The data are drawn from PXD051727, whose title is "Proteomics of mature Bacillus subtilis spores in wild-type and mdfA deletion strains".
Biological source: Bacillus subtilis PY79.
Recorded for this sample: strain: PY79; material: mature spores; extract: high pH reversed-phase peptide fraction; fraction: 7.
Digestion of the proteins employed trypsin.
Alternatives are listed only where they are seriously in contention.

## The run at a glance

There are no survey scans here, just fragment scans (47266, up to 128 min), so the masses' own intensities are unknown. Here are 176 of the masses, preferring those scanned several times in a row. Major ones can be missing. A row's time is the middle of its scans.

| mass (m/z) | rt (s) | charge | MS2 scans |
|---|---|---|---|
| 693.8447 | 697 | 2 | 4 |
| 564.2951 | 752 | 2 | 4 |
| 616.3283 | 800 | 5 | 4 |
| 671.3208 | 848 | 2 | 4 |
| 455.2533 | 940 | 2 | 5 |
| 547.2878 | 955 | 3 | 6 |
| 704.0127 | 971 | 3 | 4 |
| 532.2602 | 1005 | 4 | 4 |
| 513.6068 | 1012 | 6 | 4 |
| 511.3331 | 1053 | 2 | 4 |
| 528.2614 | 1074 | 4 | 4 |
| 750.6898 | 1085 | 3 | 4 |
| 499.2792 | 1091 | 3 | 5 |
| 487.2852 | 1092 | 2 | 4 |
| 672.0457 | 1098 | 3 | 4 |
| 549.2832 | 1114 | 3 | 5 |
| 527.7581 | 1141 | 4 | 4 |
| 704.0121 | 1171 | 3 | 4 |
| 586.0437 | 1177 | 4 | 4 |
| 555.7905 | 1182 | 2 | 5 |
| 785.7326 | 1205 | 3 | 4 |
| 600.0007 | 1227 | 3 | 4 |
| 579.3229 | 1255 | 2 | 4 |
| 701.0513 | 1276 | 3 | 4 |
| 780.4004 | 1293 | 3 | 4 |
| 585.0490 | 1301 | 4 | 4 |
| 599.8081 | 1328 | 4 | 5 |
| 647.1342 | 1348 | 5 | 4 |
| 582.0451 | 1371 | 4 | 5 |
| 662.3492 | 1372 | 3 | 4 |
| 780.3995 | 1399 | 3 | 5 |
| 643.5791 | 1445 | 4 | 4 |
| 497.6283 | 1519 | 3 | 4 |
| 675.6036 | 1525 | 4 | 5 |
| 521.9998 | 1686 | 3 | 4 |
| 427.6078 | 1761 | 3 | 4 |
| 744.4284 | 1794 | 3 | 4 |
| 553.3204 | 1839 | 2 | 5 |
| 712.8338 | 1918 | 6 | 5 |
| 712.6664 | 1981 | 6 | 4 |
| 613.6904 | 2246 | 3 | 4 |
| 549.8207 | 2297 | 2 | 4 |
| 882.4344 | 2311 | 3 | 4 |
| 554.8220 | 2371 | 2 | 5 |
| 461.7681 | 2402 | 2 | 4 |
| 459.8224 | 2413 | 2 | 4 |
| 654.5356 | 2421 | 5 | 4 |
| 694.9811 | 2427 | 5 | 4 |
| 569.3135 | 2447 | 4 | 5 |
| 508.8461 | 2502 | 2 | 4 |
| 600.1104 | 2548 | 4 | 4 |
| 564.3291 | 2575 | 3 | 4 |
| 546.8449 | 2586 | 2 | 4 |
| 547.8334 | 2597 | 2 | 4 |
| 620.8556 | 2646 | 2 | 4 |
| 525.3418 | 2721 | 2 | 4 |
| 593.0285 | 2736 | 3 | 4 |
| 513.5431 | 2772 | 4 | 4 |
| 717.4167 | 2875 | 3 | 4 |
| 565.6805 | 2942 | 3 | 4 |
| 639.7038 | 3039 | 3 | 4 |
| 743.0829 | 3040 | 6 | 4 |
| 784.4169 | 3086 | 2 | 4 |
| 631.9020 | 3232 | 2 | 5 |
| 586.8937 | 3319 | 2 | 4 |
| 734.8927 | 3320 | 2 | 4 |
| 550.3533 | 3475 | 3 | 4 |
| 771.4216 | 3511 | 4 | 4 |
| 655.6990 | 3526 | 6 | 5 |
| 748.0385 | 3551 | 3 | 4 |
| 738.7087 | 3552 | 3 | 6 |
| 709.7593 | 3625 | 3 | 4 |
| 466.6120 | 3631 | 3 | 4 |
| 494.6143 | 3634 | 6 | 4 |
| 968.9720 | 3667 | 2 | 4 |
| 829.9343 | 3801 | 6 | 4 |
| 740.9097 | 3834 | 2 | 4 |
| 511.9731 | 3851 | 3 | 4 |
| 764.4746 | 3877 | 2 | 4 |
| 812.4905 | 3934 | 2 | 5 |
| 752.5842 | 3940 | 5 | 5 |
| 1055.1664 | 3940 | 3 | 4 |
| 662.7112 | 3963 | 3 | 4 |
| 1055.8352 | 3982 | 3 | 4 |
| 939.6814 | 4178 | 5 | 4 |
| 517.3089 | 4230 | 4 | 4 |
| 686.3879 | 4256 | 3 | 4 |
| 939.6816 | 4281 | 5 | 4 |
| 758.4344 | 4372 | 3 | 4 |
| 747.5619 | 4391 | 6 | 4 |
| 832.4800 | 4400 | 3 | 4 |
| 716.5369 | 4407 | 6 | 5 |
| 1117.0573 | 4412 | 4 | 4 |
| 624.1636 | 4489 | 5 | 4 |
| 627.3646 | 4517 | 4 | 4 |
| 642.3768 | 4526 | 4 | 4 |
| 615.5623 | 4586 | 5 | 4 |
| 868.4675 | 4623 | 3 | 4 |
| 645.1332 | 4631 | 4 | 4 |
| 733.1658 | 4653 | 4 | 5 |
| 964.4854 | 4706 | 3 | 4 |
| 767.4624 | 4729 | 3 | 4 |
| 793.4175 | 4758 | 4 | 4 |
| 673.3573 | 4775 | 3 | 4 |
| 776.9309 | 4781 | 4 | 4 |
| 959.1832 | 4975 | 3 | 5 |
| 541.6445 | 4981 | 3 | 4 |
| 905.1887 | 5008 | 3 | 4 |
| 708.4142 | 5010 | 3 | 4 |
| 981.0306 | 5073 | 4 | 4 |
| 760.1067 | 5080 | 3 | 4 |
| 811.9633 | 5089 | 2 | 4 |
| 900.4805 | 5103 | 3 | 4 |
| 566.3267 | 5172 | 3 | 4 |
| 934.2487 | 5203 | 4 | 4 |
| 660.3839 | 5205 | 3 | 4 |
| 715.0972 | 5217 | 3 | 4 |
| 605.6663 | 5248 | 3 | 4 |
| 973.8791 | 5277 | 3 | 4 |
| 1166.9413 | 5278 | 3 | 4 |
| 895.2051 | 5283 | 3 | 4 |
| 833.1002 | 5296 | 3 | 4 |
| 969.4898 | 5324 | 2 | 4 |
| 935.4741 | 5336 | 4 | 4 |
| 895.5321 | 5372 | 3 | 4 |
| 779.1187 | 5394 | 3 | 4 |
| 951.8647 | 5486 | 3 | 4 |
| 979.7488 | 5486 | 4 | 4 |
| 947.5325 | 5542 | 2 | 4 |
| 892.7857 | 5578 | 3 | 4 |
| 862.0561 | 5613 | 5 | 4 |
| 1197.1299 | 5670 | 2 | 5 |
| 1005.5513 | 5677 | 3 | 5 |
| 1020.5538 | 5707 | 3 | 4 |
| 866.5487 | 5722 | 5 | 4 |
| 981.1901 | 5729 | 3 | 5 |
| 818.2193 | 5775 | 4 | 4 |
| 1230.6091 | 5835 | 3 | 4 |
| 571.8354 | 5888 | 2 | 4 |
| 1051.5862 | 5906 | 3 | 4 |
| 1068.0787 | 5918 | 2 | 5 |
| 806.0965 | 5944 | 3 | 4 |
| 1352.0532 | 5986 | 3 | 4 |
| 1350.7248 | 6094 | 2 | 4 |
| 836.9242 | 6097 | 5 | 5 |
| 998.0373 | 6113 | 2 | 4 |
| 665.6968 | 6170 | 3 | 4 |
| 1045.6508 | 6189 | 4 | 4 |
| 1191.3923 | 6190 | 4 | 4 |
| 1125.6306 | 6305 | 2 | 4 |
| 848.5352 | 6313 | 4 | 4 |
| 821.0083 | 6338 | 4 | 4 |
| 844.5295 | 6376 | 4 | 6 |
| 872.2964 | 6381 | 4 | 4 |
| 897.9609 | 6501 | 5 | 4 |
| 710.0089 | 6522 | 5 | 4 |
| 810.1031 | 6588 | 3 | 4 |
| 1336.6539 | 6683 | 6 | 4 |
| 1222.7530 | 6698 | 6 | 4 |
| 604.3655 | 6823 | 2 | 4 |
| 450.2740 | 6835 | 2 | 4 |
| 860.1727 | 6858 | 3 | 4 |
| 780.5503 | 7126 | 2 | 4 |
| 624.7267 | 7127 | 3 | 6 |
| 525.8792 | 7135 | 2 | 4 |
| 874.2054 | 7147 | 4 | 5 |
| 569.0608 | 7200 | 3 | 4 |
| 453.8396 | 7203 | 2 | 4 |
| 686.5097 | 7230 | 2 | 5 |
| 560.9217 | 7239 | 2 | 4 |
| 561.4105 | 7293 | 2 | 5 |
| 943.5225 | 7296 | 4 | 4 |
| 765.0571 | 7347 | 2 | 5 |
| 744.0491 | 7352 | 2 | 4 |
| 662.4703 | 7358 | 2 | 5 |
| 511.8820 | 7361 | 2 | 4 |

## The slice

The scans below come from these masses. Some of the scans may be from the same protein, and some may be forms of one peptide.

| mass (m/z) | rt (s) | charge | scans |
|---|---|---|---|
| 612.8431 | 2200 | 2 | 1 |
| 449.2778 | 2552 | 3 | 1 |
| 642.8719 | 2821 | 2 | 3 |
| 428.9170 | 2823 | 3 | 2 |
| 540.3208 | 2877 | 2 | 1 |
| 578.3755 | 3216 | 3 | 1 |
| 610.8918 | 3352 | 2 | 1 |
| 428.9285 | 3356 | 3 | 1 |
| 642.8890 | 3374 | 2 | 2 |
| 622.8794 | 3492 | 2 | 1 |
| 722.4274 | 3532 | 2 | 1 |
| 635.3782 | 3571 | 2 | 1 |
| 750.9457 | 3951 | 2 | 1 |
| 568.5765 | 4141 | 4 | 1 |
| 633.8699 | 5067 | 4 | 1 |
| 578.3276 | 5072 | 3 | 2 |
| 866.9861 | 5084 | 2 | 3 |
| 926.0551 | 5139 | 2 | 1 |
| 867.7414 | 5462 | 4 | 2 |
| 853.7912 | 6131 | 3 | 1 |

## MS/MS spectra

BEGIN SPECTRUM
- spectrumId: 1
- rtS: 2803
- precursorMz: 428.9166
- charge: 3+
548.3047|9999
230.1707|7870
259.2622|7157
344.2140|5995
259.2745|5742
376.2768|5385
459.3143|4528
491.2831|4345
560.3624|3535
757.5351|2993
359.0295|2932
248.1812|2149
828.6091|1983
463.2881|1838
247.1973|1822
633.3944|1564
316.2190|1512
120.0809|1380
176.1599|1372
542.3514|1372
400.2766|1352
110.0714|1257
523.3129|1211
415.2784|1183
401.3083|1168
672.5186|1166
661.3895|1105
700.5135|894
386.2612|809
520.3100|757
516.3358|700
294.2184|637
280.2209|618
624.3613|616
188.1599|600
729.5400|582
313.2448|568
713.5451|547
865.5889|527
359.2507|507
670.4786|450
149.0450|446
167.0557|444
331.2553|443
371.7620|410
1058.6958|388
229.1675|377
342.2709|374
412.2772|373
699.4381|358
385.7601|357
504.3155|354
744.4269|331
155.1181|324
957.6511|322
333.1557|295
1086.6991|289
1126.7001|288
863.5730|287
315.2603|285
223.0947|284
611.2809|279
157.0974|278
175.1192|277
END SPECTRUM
Putative IDs:
  [+229.1629]-NFGITM[+15.9949]K[+229.1629] (99%)
Assigned peaks:
- y1, 376.28
- y2, 523.31
- y3, 624.36
- b1, 344.21
- b2, 491.28
- b3, 548.30
- b4, 661.39
- y1-17, 359.25
- y2-64, 459.31
- y3-64, 560.36
- b5-18, 744.43
- a1, 316.22
- a2, 463.29
- a3, 520.31
- a4, 633.39
- F immonium, 120.08
- cleaved tag, 230.17

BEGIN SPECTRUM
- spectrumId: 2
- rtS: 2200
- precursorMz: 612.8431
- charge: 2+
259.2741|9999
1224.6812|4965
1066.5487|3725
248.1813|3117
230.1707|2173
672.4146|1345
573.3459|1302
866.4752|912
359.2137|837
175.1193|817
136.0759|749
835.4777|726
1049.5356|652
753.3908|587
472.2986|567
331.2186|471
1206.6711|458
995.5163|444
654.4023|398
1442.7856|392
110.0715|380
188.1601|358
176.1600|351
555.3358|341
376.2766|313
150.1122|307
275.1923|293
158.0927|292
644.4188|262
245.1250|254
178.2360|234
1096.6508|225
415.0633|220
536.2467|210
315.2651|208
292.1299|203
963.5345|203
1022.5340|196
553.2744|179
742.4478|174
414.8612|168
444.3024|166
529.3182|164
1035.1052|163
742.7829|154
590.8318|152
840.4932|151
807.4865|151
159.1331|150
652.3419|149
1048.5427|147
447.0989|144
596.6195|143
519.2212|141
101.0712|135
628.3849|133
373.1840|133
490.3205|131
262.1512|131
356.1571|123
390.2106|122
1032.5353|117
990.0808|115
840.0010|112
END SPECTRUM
Putative IDs:
  [+229.1629]-EITVYQSR (99%)
Assigned peaks:
- y1, 175.12
- y2, 262.15
- y3, 390.21
- y4, 553.27
- y5, 652.34
- y6, 753.39
- y7, 866.48
- b1, 359.21
- b2, 472.30
- b3, 573.35
- b4, 672.41
- b5, 835.48
- b6, 963.53
- y1-17, 158.09
- y2-17, 245.13
- y3-17, 373.18
- y4-17, 536.25
- b3-18, 555.34
- b4-18, 654.40
- a1, 331.22
- a2, 444.30
- a4, 644.42
- a5, 807.49
- parent, 1224.68
- Q immonium, 101.07
- Y immonium, 136.08
- cleaved tag, 230.17

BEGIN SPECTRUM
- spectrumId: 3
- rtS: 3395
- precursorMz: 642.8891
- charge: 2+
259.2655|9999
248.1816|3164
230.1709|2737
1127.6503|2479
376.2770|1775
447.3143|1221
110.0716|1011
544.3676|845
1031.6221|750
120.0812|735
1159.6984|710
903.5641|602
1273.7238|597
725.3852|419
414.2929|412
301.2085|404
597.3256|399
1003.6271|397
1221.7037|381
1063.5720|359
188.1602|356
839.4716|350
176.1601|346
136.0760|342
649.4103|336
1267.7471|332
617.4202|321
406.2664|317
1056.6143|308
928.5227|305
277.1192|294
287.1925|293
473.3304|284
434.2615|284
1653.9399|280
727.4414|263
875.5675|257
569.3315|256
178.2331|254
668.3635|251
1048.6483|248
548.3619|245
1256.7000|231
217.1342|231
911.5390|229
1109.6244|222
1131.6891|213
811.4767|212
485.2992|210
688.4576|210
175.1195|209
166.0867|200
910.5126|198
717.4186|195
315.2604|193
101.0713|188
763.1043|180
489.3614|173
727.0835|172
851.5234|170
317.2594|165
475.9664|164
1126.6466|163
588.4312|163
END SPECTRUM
Putative IDs:
  [+229.1629]-GFYAGIAK[+229.1629] (99%)
Assigned peaks:
- y1, 376.28
- y2, 447.31
- y4, 617.42
- y5, 688.46
- y6, 851.52
- b1, 287.19
- b2, 434.26
- b3, 597.33
- b4, 668.36
- b5, 725.39
- a2, 406.27
- a3, 569.33
- F immonium, 120.08
- Y immonium, 136.08
- cleaved tag, 230.17

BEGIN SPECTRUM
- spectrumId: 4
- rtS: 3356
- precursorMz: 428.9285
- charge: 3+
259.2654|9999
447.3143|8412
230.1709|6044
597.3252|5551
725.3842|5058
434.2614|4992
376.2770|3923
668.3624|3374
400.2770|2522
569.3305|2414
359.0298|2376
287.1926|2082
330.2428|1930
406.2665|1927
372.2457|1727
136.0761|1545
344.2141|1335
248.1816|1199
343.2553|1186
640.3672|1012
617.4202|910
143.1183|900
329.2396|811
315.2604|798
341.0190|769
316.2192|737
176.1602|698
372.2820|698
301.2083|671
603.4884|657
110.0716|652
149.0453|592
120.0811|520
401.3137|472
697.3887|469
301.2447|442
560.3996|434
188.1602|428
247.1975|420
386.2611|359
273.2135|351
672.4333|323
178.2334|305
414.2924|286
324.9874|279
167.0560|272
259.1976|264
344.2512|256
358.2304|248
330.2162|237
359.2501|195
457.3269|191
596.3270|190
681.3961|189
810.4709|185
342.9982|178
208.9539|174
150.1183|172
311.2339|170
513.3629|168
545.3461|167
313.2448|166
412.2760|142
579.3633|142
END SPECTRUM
Same neutral mass as scan 3, in a different charge state. Shared peaks include scan 3's b1, b2, b3, b4, b5, y1, y2 and y4.
Putative IDs:
  [+229.1629]-GFYAGIAK[+229.1629] (99%)
Assigned peaks:
- y1, 376.28
- y2, 447.31
- y3, 560.40
- y4, 617.42
- b1, 287.19
- b2, 434.26
- b3, 597.33
- b4, 668.36
- b5, 725.38
- y1-17, 359.25
- a1, 259.20
- a2, 406.27
- a3, 569.33
- a4, 640.37
- a5, 697.39
- F immonium, 120.08
- Y immonium, 136.08
- cleaved tag, 230.17

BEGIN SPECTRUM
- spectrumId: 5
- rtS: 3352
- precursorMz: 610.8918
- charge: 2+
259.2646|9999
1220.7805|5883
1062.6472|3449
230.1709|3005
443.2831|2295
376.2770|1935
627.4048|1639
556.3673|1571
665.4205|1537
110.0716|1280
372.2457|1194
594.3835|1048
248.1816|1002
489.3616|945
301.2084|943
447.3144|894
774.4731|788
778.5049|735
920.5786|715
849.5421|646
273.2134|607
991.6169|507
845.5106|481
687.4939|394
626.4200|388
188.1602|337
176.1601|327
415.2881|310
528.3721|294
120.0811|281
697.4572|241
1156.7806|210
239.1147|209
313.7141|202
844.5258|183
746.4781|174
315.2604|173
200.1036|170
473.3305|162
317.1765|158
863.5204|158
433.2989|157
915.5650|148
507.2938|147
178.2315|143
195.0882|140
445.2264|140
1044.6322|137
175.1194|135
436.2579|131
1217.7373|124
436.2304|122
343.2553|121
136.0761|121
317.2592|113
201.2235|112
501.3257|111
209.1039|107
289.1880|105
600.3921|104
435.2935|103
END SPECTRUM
Putative IDs:
  [+229.1629]-AAAIAFAK[+229.1629] (99%)
Assigned peaks:
- y1, 376.28
- y2, 447.31
- y3, 594.38
- y4, 665.42
- y5, 778.50
- y6, 849.54
- y7, 920.58
- b1, 301.21
- b2, 372.25
- b3, 443.28
- b4, 556.37
- b5, 627.40
- b6, 774.47
- b7, 845.51
- a1, 273.21
- a3, 415.29
- a4, 528.37
- a6, 746.48
- parent, 1220.78
- F immonium, 120.08
- cleaved tag, 230.17

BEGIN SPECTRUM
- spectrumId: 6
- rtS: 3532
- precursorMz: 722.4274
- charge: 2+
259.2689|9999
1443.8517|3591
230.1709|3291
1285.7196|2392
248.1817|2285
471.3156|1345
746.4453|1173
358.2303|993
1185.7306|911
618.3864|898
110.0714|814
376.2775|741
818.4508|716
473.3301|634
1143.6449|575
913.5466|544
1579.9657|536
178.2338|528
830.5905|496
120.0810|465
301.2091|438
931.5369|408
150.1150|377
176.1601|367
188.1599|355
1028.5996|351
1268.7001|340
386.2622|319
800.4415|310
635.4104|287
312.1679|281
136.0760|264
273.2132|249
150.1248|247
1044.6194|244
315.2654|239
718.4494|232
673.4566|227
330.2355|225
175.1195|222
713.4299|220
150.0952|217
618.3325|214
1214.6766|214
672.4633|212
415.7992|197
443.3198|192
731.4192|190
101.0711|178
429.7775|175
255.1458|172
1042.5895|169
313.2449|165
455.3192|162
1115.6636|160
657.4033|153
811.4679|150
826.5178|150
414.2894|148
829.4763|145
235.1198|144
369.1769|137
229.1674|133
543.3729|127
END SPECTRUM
Putative IDs:
  [+229.1629]-ATESLSIIAGPR (90%)
Assigned peaks:
- y1, 175.12
- y7, 713.43
- y8, 826.52
- y9, 913.55
- y10, 1042.59
- y11, 1143.64
- b1, 301.21
- b4, 618.33
- b5, 731.42
- b6, 818.45
- b7, 931.54
- b8, 1044.62
- b9, 1115.66
- y2-17, 255.15
- y3-17, 312.17
- b6-18, 800.44
- a1, 273.21
- parent, 1443.85
- cleaved tag, 230.17

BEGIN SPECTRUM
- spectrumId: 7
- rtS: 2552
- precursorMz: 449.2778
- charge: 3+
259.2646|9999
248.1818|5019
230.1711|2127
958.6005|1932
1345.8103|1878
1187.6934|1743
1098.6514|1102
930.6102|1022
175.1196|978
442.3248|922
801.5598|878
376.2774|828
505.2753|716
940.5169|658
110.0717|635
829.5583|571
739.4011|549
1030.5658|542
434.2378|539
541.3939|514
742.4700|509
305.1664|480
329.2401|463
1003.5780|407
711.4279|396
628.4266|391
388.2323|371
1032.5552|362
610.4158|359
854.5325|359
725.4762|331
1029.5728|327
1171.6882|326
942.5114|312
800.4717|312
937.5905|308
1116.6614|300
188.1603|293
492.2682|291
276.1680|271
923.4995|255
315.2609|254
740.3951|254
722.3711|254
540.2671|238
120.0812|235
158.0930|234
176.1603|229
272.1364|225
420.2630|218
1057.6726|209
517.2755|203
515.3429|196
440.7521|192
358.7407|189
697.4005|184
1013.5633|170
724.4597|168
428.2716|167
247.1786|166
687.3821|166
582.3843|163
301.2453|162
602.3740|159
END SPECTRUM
Putative IDs:
  [+229.1629]-IEK[+229.1629]ENVR (55%)
Assigned peaks:
- y1, 175.12
- y3, 388.23
- y4, 517.28
- y6, 1003.58
- b3, 829.56
- b4, 958.60
- y1-17, 158.09
- a1, 315.26
- a3, 801.56
- a4, 930.61
- cleaved tag, 230.17

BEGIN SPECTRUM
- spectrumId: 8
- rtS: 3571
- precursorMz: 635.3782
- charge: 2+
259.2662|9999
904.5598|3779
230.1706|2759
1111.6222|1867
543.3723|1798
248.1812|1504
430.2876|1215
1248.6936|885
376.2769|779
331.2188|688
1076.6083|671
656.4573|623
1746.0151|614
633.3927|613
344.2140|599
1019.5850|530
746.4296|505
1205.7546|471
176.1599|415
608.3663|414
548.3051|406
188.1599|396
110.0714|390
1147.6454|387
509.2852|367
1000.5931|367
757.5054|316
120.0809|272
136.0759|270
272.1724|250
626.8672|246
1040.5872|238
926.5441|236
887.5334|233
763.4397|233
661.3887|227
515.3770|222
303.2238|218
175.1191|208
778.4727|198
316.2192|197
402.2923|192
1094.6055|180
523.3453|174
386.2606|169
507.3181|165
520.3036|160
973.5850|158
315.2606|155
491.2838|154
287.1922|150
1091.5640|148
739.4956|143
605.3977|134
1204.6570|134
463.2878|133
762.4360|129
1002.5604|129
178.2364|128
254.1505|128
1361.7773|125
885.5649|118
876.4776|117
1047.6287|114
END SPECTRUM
Putative IDs:
  [+229.1629]-NFGITMK[+229.1629] with an M+1 precursor (80%)
Assigned peaks:
- y1, 376.28
- y2, 507.32
- y3, 608.37
- y5, 778.47
- b1, 344.21
- b2, 491.28
- b3, 548.31
- b4, 661.39
- b5, 762.44
- a1, 316.22
- a2, 463.29
- a4, 633.39
- F immonium, 120.08
- cleaved tag, 230.17
- b5 iso1, 763.44

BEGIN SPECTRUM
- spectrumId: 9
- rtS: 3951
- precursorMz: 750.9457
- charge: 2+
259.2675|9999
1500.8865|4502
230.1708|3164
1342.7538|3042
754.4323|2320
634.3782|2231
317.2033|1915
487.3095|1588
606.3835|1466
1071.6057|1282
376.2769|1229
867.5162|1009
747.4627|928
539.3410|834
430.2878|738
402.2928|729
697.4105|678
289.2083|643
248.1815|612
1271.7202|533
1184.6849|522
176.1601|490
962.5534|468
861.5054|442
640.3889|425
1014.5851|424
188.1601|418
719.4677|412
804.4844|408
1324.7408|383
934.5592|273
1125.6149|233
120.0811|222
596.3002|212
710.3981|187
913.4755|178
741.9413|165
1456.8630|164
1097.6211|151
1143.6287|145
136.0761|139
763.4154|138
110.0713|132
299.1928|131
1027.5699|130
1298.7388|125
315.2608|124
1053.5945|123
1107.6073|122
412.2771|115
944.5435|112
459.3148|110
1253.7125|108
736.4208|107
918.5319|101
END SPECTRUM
Putative IDs:
  [+229.1629]-SIGFIGGTYK[+229.1629] (99%)
Assigned peaks:
- y1, 376.28
- y2, 539.34
- y3, 640.39
- y4, 697.41
- y5, 754.43
- y6, 867.52
- y7, 1014.59
- y8, 1071.61
- y9, 1184.68
- b1, 317.20
- b2, 430.29
- b3, 487.31
- b4, 634.38
- b5, 747.46
- b6, 804.48
- b7, 861.51
- b8, 962.55
- b9, 1125.61
- y5-18, 736.42
- y8-18, 1053.59
- b2-18, 412.28
- b8-18, 944.54
- b9-18, 1107.61
- a1, 289.21
- a2, 402.29
- a3, 459.31
- a4, 606.38
- a5, 719.47
- a8, 934.56
- a9, 1097.62
- parent-18(2+), 741.94
- parent, 1500.89
- F immonium, 120.08
- Y immonium, 136.08
- cleaved tag, 230.17

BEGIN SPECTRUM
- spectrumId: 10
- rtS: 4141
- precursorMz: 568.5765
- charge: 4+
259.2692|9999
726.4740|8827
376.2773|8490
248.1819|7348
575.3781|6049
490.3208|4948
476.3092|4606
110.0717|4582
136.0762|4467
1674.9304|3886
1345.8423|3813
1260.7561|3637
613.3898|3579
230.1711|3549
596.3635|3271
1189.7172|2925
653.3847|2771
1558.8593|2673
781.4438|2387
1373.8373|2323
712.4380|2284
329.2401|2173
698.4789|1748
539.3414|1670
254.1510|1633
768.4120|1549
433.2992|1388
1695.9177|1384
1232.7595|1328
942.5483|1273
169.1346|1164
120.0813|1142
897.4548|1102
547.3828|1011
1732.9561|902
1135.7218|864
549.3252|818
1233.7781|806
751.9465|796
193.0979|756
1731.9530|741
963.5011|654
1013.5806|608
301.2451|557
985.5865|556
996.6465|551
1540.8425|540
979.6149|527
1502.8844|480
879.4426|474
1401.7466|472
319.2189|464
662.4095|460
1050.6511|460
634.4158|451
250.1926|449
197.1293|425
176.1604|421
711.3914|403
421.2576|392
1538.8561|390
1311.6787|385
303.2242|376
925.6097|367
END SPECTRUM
Putative IDs: unassigned
Several fragments fit a peptide of similar m/z: [+229.1629]-VIGGGLPVGAYGGK[+229.1629], charge 3, m/z 568.34; its peaks: y1 376.28, y2 433.30, y3 490.32, b5 613.39, y4 653.38, b6 726.47, y6 781.44, b9 979.61, b10 1050.65

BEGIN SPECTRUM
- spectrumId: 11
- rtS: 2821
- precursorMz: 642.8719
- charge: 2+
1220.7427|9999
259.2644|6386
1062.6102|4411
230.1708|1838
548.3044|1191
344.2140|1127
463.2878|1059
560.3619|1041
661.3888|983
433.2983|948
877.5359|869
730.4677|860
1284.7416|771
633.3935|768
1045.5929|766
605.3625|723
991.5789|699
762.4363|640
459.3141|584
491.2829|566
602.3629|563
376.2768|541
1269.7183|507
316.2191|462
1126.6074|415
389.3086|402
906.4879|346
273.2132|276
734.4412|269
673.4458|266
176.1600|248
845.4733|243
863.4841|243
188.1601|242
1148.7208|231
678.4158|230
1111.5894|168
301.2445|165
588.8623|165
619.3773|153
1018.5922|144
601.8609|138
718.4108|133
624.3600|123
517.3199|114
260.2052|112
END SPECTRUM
The same neutral mass as scan 1, at another charge and at about the same time. The peaks in common include that scan's b1, b2, b3, b4, y1 and y3.
Putative IDs:
  [+229.1629]-NFGITM[+15.9949]K[+229.1629] (99%)
Assigned peaks:
- y1, 376.28
- y3, 624.36
- b1, 344.21
- b2, 491.28
- b3, 548.30
- b4, 661.39
- b5, 762.44
- y2-64, 459.31
- y3-64, 560.36
- y4-64, 673.45
- y5-64, 730.47
- y6-64, 877.54
- b6-64, 845.47
- a1, 316.22
- a2, 463.29
- a4, 633.39
- a5, 734.44
- parent, 1284.74
- cleaved tag, 230.17

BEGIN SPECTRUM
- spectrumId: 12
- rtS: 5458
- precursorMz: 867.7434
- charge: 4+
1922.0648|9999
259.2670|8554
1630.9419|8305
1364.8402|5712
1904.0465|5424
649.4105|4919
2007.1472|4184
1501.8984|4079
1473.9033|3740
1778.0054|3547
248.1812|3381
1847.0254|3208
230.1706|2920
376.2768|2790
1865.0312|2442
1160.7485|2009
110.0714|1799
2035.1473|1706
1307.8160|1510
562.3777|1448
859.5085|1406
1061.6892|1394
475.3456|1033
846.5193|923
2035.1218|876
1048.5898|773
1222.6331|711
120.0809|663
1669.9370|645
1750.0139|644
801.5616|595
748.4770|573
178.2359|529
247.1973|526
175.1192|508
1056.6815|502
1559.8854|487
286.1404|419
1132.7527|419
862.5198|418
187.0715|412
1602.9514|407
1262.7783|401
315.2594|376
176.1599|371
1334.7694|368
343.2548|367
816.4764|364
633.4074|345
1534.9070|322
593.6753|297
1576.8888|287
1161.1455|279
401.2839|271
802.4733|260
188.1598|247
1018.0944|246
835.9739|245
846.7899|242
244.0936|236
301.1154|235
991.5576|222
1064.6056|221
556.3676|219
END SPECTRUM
Putative IDs:
  [+229.1629]-IK[+229.1629]TPYVFGHEFSGIVEGVGENVSSVK[+229.1629] with an M+1 precursor (90%)
Assigned peaks:
- y1, 376.28
- y2, 475.35
- y3, 562.38
- y4, 649.41
- y5, 748.48
- y6, 862.52
- y7, 991.56
- y8, 1048.59
- b1, 343.25
- b3, 801.56
- b3(2+), 401.28
- b6, 1160.75
- b7, 1307.82
- b8, 1364.84
- b9, 1501.90
- b10, 1630.94
- b11, 1778.01
- b12, 1865.03
- b13, 1922.06
- b14, 2035.15
- b12-18, 1847.03
- b13-18, 1904.05
- a1, 315.26
- a6, 1132.75
- a9, 1473.90
- a10, 1602.95
- a11, 1750.01
- a14, 2007.15
- internal EG, 187.07
- internal EN, 244.09
- internal VEG, 286.14
- internal GEN, 301.12
- internal K[+229.1629]TP, 556.37
- H immonium, 110.07
- F immonium, 120.08
- cleaved tag, 230.17

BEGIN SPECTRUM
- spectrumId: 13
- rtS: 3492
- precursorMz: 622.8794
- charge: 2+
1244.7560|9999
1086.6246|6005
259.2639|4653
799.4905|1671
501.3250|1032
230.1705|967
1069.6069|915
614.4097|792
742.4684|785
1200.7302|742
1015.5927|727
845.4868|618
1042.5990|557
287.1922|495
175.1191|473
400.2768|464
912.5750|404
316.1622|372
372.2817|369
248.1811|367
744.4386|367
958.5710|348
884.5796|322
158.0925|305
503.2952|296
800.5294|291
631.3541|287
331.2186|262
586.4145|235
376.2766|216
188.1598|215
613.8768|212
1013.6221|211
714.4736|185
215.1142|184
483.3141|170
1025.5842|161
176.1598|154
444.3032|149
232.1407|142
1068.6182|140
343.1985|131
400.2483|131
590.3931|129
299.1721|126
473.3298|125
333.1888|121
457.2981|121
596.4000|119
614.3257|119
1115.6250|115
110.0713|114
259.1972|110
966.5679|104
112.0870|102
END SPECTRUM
Putative IDs:
  [+229.1629]-GLTIQGITGR (99%)
Assigned peaks:
- y1, 175.12
- y2, 232.14
- y3, 333.19
- y5, 503.30
- y6, 631.35
- y7, 744.44
- y8, 845.49
- y9, 958.57
- b1, 287.19
- b2, 400.28
- b3, 501.33
- b4, 614.41
- b5, 742.47
- b6, 799.49
- b7, 912.58
- b8, 1013.62
- y1-17, 158.09
- y2-17, 215.11
- y3-17, 316.16
- y6-17, 614.33
- b3-18, 483.31
- b4-18, 596.40
- a1, 259.20
- a2, 372.28
- a3, 473.33
- a4, 586.41
- a5, 714.47
- a7, 884.58
- parent-18(2+), 613.88
- parent, 1244.76
- internal IQG, 299.17
- internal TIQ, 343.20
- R-17 immonium, 112.09
- cleaved tag, 230.17

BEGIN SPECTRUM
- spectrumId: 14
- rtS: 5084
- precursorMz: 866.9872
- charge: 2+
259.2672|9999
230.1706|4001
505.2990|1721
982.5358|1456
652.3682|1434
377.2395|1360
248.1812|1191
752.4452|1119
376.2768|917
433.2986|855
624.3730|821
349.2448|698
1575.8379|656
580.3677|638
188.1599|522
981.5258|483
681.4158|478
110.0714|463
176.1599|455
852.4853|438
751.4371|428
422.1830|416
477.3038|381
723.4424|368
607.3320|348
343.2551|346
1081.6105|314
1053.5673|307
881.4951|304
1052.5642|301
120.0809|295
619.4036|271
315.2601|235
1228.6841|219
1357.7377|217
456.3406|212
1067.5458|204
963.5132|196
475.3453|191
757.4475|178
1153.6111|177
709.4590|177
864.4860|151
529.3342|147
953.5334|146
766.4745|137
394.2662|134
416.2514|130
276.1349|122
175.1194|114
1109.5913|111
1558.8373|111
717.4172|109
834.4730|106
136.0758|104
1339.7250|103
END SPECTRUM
Putative IDs:
  [+229.1629]-FQFVTEATFGK[+229.1629] (99%)
Assigned peaks:
- y1, 376.28
- y2, 433.30
- y3, 580.37
- y4, 681.42
- y5, 752.45
- y6, 881.50
- y7, 982.54
- y8, 1081.61
- y9, 1228.68
- b1, 377.24
- b2, 505.30
- b3, 652.37
- b4, 751.44
- b5, 852.49
- b6, 981.53
- b7, 1052.56
- b8, 1153.61
- y10-17, 1339.73
- b5-18, 834.47
- b6-18, 963.51
- a1, 349.24
- a2, 477.30
- a3, 624.37
- a4, 723.44
- a6, 953.53
- internal QF, 276.13
- F immonium, 120.08
- cleaved tag, 230.17
- b7 iso1, 1053.57

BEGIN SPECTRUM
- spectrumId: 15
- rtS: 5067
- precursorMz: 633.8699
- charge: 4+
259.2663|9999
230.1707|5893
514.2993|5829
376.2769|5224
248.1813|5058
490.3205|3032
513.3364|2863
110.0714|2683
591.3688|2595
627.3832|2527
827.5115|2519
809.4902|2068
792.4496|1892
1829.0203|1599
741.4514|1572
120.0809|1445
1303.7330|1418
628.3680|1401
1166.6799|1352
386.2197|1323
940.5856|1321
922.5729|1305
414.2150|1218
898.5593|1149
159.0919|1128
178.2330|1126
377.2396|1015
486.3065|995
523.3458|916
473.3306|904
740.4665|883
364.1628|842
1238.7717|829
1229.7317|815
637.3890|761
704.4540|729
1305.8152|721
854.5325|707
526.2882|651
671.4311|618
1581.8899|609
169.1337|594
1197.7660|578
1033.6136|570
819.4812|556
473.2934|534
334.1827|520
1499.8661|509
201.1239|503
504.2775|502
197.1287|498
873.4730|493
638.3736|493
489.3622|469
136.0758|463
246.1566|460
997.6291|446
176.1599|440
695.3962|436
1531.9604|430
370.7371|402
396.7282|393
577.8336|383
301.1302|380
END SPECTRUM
Putative IDs:
  [+229.1629]-FHILSLPEHPVTIDLTNK[+229.1629] (99%)
Assigned peaks:
- y1, 376.28
- y2, 490.32
- y3, 591.37
- y4, 704.45
- y5, 819.48
- y7, 1033.61
- y9, 1229.73
- b1, 377.24
- b2, 514.30
- b3, 627.38
- b4, 740.47
- b4(2+), 370.74
- b6, 940.59
- b8, 1166.68
- b9, 1303.73
- b11, 1499.87
- b14, 1829.02
- y2-17, 473.29
- b5-18, 809.49
- b6-18, 922.57
- a2, 486.31
- internal PV-28, 169.13
- internal PV, 197.13
- internal LS, 201.12
- internal PEH, 364.16
- internal PVTID, 526.29
- H immonium, 110.07
- F immonium, 120.08
- cleaved tag, 230.17

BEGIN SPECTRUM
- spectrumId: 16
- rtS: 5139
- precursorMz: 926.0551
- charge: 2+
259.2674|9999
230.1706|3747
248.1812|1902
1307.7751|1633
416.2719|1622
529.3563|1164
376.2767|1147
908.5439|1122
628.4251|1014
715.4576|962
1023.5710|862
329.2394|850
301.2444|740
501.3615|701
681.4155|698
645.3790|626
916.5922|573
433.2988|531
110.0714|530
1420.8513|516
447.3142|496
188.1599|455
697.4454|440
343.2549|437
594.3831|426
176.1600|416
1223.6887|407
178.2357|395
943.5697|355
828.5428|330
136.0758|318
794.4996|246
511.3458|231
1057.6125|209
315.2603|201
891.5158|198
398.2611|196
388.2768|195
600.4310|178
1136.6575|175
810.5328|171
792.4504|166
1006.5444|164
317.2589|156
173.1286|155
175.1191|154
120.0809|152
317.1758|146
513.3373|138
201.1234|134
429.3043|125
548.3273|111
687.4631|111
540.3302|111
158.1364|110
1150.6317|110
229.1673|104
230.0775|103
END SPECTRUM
Putative IDs:
  [+229.1629]-VSIVSIN[+0.9840]NISFAK[+229.1629] (99%)
Assigned peaks:
- y1, 376.28
- y2, 447.31
- y3, 594.38
- y4, 681.42
- y5, 794.50
- y6, 908.54
- y7, 1023.57
- y8, 1136.66
- y9, 1223.69
- b1, 329.24
- b2, 416.27
- b3, 529.36
- b4, 628.43
- b5, 715.46
- b6, 828.54
- b7, 943.57
- b8, 1057.61
- y2-18, 429.30
- y6-17, 891.52
- y7-17, 1006.54
- b2-18, 398.26
- b3-18, 511.35
- b5-18, 697.45
- b6-18, 810.53
- a1, 301.24
- a2, 388.28
- a3, 501.36
- a4, 600.43
- a5, 687.46
- F immonium, 120.08
- cleaved tag, 230.17

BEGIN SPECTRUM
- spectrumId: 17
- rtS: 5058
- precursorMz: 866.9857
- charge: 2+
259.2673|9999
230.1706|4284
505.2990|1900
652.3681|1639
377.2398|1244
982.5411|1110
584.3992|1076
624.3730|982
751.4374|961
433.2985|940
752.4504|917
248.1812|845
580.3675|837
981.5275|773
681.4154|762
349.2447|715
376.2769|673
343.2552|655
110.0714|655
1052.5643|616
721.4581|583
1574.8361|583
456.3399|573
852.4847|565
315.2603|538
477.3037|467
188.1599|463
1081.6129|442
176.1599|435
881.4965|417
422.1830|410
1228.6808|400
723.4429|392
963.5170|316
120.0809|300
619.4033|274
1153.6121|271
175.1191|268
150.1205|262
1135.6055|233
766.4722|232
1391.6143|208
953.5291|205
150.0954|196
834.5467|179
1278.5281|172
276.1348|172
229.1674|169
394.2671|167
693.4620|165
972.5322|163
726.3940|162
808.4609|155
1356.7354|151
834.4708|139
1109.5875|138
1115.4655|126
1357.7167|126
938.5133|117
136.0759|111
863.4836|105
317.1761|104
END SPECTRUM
The same precursor as scan 14 and at about the same time. Recurring here: scan 14's y2, y3, y4, y5, y6, y7, y8 and y9.
Putative IDs:
  [+229.1629]-FQFVTEATFGK[+229.1629] (99%)
Assigned peaks:
- y1, 376.28
- y2, 433.30
- y3, 580.37
- y4, 681.42
- y5, 752.45
- y6, 881.50
- y7, 982.54
- y8, 1081.61
- y9, 1228.68
- y10, 1356.74
- b1, 377.24
- b2, 505.30
- b3, 652.37
- b4, 751.44
- b5, 852.48
- b6, 981.53
- b7, 1052.56
- b8, 1153.61
- y6-18, 863.48
- b5-18, 834.47
- b6-18, 963.52
- b8-18, 1135.61
- a1, 349.24
- a2, 477.30
- a3, 624.37
- a4, 723.44
- a6, 953.53
- internal QF, 276.13
- F immonium, 120.08
- cleaved tag, 230.17

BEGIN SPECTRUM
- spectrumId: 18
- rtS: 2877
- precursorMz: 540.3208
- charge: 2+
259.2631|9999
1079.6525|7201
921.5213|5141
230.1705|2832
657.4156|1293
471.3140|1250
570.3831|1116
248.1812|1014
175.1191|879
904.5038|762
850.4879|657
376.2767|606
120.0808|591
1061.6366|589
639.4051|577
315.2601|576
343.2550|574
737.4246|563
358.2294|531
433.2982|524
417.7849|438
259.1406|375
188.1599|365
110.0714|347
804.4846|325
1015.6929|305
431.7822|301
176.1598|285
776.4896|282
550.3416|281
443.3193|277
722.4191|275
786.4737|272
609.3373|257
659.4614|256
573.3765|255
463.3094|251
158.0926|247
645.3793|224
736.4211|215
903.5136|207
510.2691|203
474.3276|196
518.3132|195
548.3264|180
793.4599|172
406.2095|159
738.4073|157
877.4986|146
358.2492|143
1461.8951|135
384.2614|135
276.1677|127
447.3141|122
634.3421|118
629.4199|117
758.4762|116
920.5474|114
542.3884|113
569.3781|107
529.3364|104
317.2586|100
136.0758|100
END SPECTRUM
Putative IDs:
  [+229.1629]-GAIVSFTR (90%)
Assigned peaks:
- y1, 175.12
- y2, 276.17
- y4, 510.27
- y5, 609.34
- y6, 722.42
- y7, 793.46
- b2, 358.23
- b3, 471.31
- b4, 570.38
- b5, 657.42
- b6, 804.48
- y1-17, 158.09
- y2-17, 259.14
- y3-17, 406.21
- b5-18, 639.41
- b6-18, 786.47
- a3, 443.32
- a4, 542.39
- a5, 629.42
- a6, 776.49
- F immonium, 120.08
- cleaved tag, 230.17

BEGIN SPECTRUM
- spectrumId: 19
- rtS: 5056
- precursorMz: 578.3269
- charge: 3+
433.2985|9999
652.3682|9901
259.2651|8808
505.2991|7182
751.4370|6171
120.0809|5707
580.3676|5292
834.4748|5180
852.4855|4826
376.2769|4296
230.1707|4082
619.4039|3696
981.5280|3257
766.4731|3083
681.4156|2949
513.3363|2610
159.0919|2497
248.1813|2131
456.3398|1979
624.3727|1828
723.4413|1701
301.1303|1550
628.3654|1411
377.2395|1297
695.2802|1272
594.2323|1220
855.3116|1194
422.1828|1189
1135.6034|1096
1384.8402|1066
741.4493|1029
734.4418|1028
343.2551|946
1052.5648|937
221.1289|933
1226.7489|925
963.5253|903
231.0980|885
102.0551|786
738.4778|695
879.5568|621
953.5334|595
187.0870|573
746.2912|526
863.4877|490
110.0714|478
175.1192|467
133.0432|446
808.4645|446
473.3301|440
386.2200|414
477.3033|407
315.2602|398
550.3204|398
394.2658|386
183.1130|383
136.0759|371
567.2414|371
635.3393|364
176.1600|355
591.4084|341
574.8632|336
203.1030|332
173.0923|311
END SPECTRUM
The same neutral mass as scan 14, in a different charge state and at about the same time. The peaks in common include that scan's b4, b5, b6, b7, y1, y2, y3 and y4.
Putative IDs:
  [+229.1629]-FQFVTEATFGK[+229.1629] (99%)
Assigned peaks:
- y1, 376.28
- y2, 433.30
- y3, 580.37
- y4, 681.42
- b1, 377.24
- b2, 505.30
- b3, 652.37
- b4, 751.44
- b5, 852.49
- b6, 981.53
- b7, 1052.56
- y5-18, 734.44
- y6-18, 863.49
- b3-17, 635.34
- b5-18, 834.47
- b6-18, 963.53
- b8-18, 1135.60
- a2, 477.30
- a3, 624.37
- a4, 723.44
- a6, 953.53
- internal AT, 173.09
- internal TE-28, 203.10
- internal TE, 231.10
- E immonium, 102.06
- F immonium, 120.08
- cleaved tag, 230.17

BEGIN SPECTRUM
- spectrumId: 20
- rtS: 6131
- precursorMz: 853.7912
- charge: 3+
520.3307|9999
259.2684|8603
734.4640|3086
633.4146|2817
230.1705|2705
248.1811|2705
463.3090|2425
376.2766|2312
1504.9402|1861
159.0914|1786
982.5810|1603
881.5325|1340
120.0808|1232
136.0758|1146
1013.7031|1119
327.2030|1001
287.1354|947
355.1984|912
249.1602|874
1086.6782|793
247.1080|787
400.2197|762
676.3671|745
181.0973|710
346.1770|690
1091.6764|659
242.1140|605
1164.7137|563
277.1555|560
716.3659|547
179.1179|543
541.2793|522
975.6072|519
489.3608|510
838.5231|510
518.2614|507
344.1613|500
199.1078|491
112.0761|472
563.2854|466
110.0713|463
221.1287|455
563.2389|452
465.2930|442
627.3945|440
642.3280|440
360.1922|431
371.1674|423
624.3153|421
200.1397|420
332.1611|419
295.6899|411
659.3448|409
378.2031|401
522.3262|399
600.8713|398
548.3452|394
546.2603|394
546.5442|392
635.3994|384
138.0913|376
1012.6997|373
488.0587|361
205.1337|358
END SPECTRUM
Putative IDs:
  LYTANIPTYPSGLWTFTIGSK[+229.1629] (99%)
Assigned peaks:
- y1, 376.28
- y2, 463.31
- y3, 520.33
- y4, 633.41
- y5, 734.46
- y6, 881.53
- y7, 982.58
- b2, 277.16
- b3, 378.20
- b5, 563.29
- b6, 676.37
- b3-18, 360.19
- b5-17, 546.26
- b6-17, 659.34
- a2, 249.16
- internal PT-18, 181.10
- internal PT, 199.11
- internal PSG, 242.11
- internal TAN, 287.14
- internal PSGL, 355.20
- internal TANI, 400.22
- internal PSGLW, 541.28
- internal PSGLWT, 642.33
- F immonium, 120.08
- Y immonium, 136.08
- W immonium, 159.09
- cleaved tag, 230.17

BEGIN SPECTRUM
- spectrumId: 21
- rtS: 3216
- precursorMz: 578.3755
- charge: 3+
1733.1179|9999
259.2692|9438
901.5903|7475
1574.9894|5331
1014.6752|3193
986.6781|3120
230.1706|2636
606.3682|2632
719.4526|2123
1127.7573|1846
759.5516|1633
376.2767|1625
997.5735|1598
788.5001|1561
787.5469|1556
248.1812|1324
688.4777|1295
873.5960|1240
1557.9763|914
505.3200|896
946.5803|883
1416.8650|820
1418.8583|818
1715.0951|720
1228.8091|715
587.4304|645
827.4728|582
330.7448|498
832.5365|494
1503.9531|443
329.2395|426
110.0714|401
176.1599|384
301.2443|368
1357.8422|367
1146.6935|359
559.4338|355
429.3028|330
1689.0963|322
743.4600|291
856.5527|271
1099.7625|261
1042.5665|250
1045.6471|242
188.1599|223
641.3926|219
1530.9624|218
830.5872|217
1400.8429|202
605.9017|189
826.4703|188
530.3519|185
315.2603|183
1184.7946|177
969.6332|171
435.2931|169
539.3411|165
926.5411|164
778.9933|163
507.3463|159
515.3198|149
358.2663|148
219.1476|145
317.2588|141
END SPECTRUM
Putative IDs:
  [+229.1629]-K[+229.1629]TVNILTEK[+229.1629] (99%)
Assigned peaks:
- y1, 376.28
- y2, 505.32
- y3, 606.37
- y4, 719.45
- y5, 832.54
- y6, 946.58
- y7, 1045.65
- y8, 1146.69
- b1, 587.43
- b2, 688.48
- b3, 787.55
- b4, 901.59
- b5, 1014.68
- b6, 1127.76
- b7, 1228.81
- b8, 1357.84
- y1-18, 358.27
- b7-18(2+), 605.90
- a1, 559.43
- a3, 759.55
- a4, 873.60
- a5, 986.68
- a6, 1099.76
- parent, 1733.12
- cleaved tag, 230.17

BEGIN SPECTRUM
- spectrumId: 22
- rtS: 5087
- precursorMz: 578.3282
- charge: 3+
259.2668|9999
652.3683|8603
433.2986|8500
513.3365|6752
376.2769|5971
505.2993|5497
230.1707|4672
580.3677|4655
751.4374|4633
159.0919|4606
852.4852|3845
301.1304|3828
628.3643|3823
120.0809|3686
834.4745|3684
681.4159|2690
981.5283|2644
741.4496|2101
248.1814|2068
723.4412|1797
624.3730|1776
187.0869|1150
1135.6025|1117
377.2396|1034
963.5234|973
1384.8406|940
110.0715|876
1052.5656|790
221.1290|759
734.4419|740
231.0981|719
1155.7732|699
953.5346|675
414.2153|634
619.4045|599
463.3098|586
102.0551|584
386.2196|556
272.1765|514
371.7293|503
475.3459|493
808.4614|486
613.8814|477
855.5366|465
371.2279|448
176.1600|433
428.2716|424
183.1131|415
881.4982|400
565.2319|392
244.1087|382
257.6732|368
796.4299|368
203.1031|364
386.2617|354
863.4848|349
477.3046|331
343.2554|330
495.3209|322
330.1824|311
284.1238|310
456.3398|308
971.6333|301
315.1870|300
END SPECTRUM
The same neutral mass as scan 14, in a different charge state and at about the same time. Shared peaks include scan 14's b5, b6, b7, y1, y2, y3, y4 and y6.
Putative IDs:
  [+229.1629]-FQFVTEATFGK[+229.1629] (99%)
Assigned peaks:
- y1, 376.28
- y2, 433.30
- y3, 580.37
- y4, 681.42
- y6, 881.50
- b1, 377.24
- b2, 505.30
- b3, 652.37
- b4, 751.44
- b5, 852.49
- b6, 981.53
- b7, 1052.57
- y5-18, 734.44
- y6-18, 863.48
- b5-18, 834.47
- b6-18, 963.52
- b8-18, 1135.60
- a2, 477.30
- a3, 624.37
- a4, 723.44
- a6, 953.53
- internal TE-28, 203.10
- internal TE, 231.10
- E immonium, 102.06
- F immonium, 120.08
- cleaved tag, 230.17

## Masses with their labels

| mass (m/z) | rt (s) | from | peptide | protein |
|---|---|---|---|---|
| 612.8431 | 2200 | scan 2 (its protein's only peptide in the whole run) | [+229.1629]-EITVYQSR | yteA (rests on one peptide) |
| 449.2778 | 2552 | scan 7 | [+229.1629]-IEK[+229.1629]ENVR (uncertain) | yhdF, if the peptide is right |
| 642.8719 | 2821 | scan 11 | [+229.1629]-NFGITM[+15.9949]K[+229.1629] | speE |
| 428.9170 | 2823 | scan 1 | [+229.1629]-NFGITM[+15.9949]K[+229.1629] | speE |
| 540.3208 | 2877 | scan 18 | [+229.1629]-GAIVSFTR | yhdF |
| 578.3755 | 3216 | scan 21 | [+229.1629]-K[+229.1629]TVNILTEK[+229.1629] | ganR |
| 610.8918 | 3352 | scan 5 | [+229.1629]-AAAIAFAK[+229.1629] | yhdF |
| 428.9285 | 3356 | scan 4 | [+229.1629]-GFYAGIAK[+229.1629] | speE |
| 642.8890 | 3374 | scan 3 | [+229.1629]-GFYAGIAK[+229.1629] | speE |
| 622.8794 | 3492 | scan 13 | [+229.1629]-GLTIQGITGR | tdh |
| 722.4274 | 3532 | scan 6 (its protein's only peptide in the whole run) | [+229.1629]-ATESLSIIAGPR | chaA (rests on one peptide) |
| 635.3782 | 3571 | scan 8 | [+229.1629]-NFGITMK[+229.1629] with an M+1 precursor (uncertain) | speE, if the peptide is right |
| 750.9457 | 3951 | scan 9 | [+229.1629]-SIGFIGGTYK[+229.1629] | ganR |
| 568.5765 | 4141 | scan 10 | unknown | - |
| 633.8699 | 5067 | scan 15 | [+229.1629]-FHILSLPEHPVTIDLTNK[+229.1629] | tdh |
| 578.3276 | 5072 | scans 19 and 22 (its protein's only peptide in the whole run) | [+229.1629]-FQFVTEATFGK[+229.1629] | yunD (rests on one peptide) |
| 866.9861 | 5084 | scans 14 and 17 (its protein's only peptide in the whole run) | [+229.1629]-FQFVTEATFGK[+229.1629] | yunD (rests on one peptide) |
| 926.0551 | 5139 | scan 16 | [+229.1629]-VSIVSIN[+0.9840]NISFAK[+229.1629] | ganR |
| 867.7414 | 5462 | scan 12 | [+229.1629]-IK[+229.1629]TPYVFGHEFSGIVEGVGENVSSVK[+229.1629] with an M+1 precursor | tdh |
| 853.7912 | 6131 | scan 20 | LYTANIPTYPSGLWTFTIGSK[+229.1629] | speE |

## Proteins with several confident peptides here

- Scans 1, 3, 4, 11 and 20: 3 peptides of Polyamine aminopropyltransferase (speE, P70998). These scans cover residues 13-19, 171-178 and 216-236 of its 276 residues. Scan 8 may belong here too.
- Scans 5 and 18: 2 peptides of Uncharacterized oxidoreductase YhdF (yhdF, O07575). These scans cover residues 60-67 and 199-206 of its 289 residues. Scan 7 may belong here too.
- Scans 9, 16 and 21: 3 peptides of HTH-type transcriptional regulator GanR (ganR, O07008). These scans cover residues 159-167, 171-180 and 267-279 of its 330 residues.
- Scans 12, 13 and 15: 3 peptides of L-threonine 3-dehydrogenase (tdh, O31776). These scans cover residues 60-85, 264-281 and 286-295 of its 347 residues.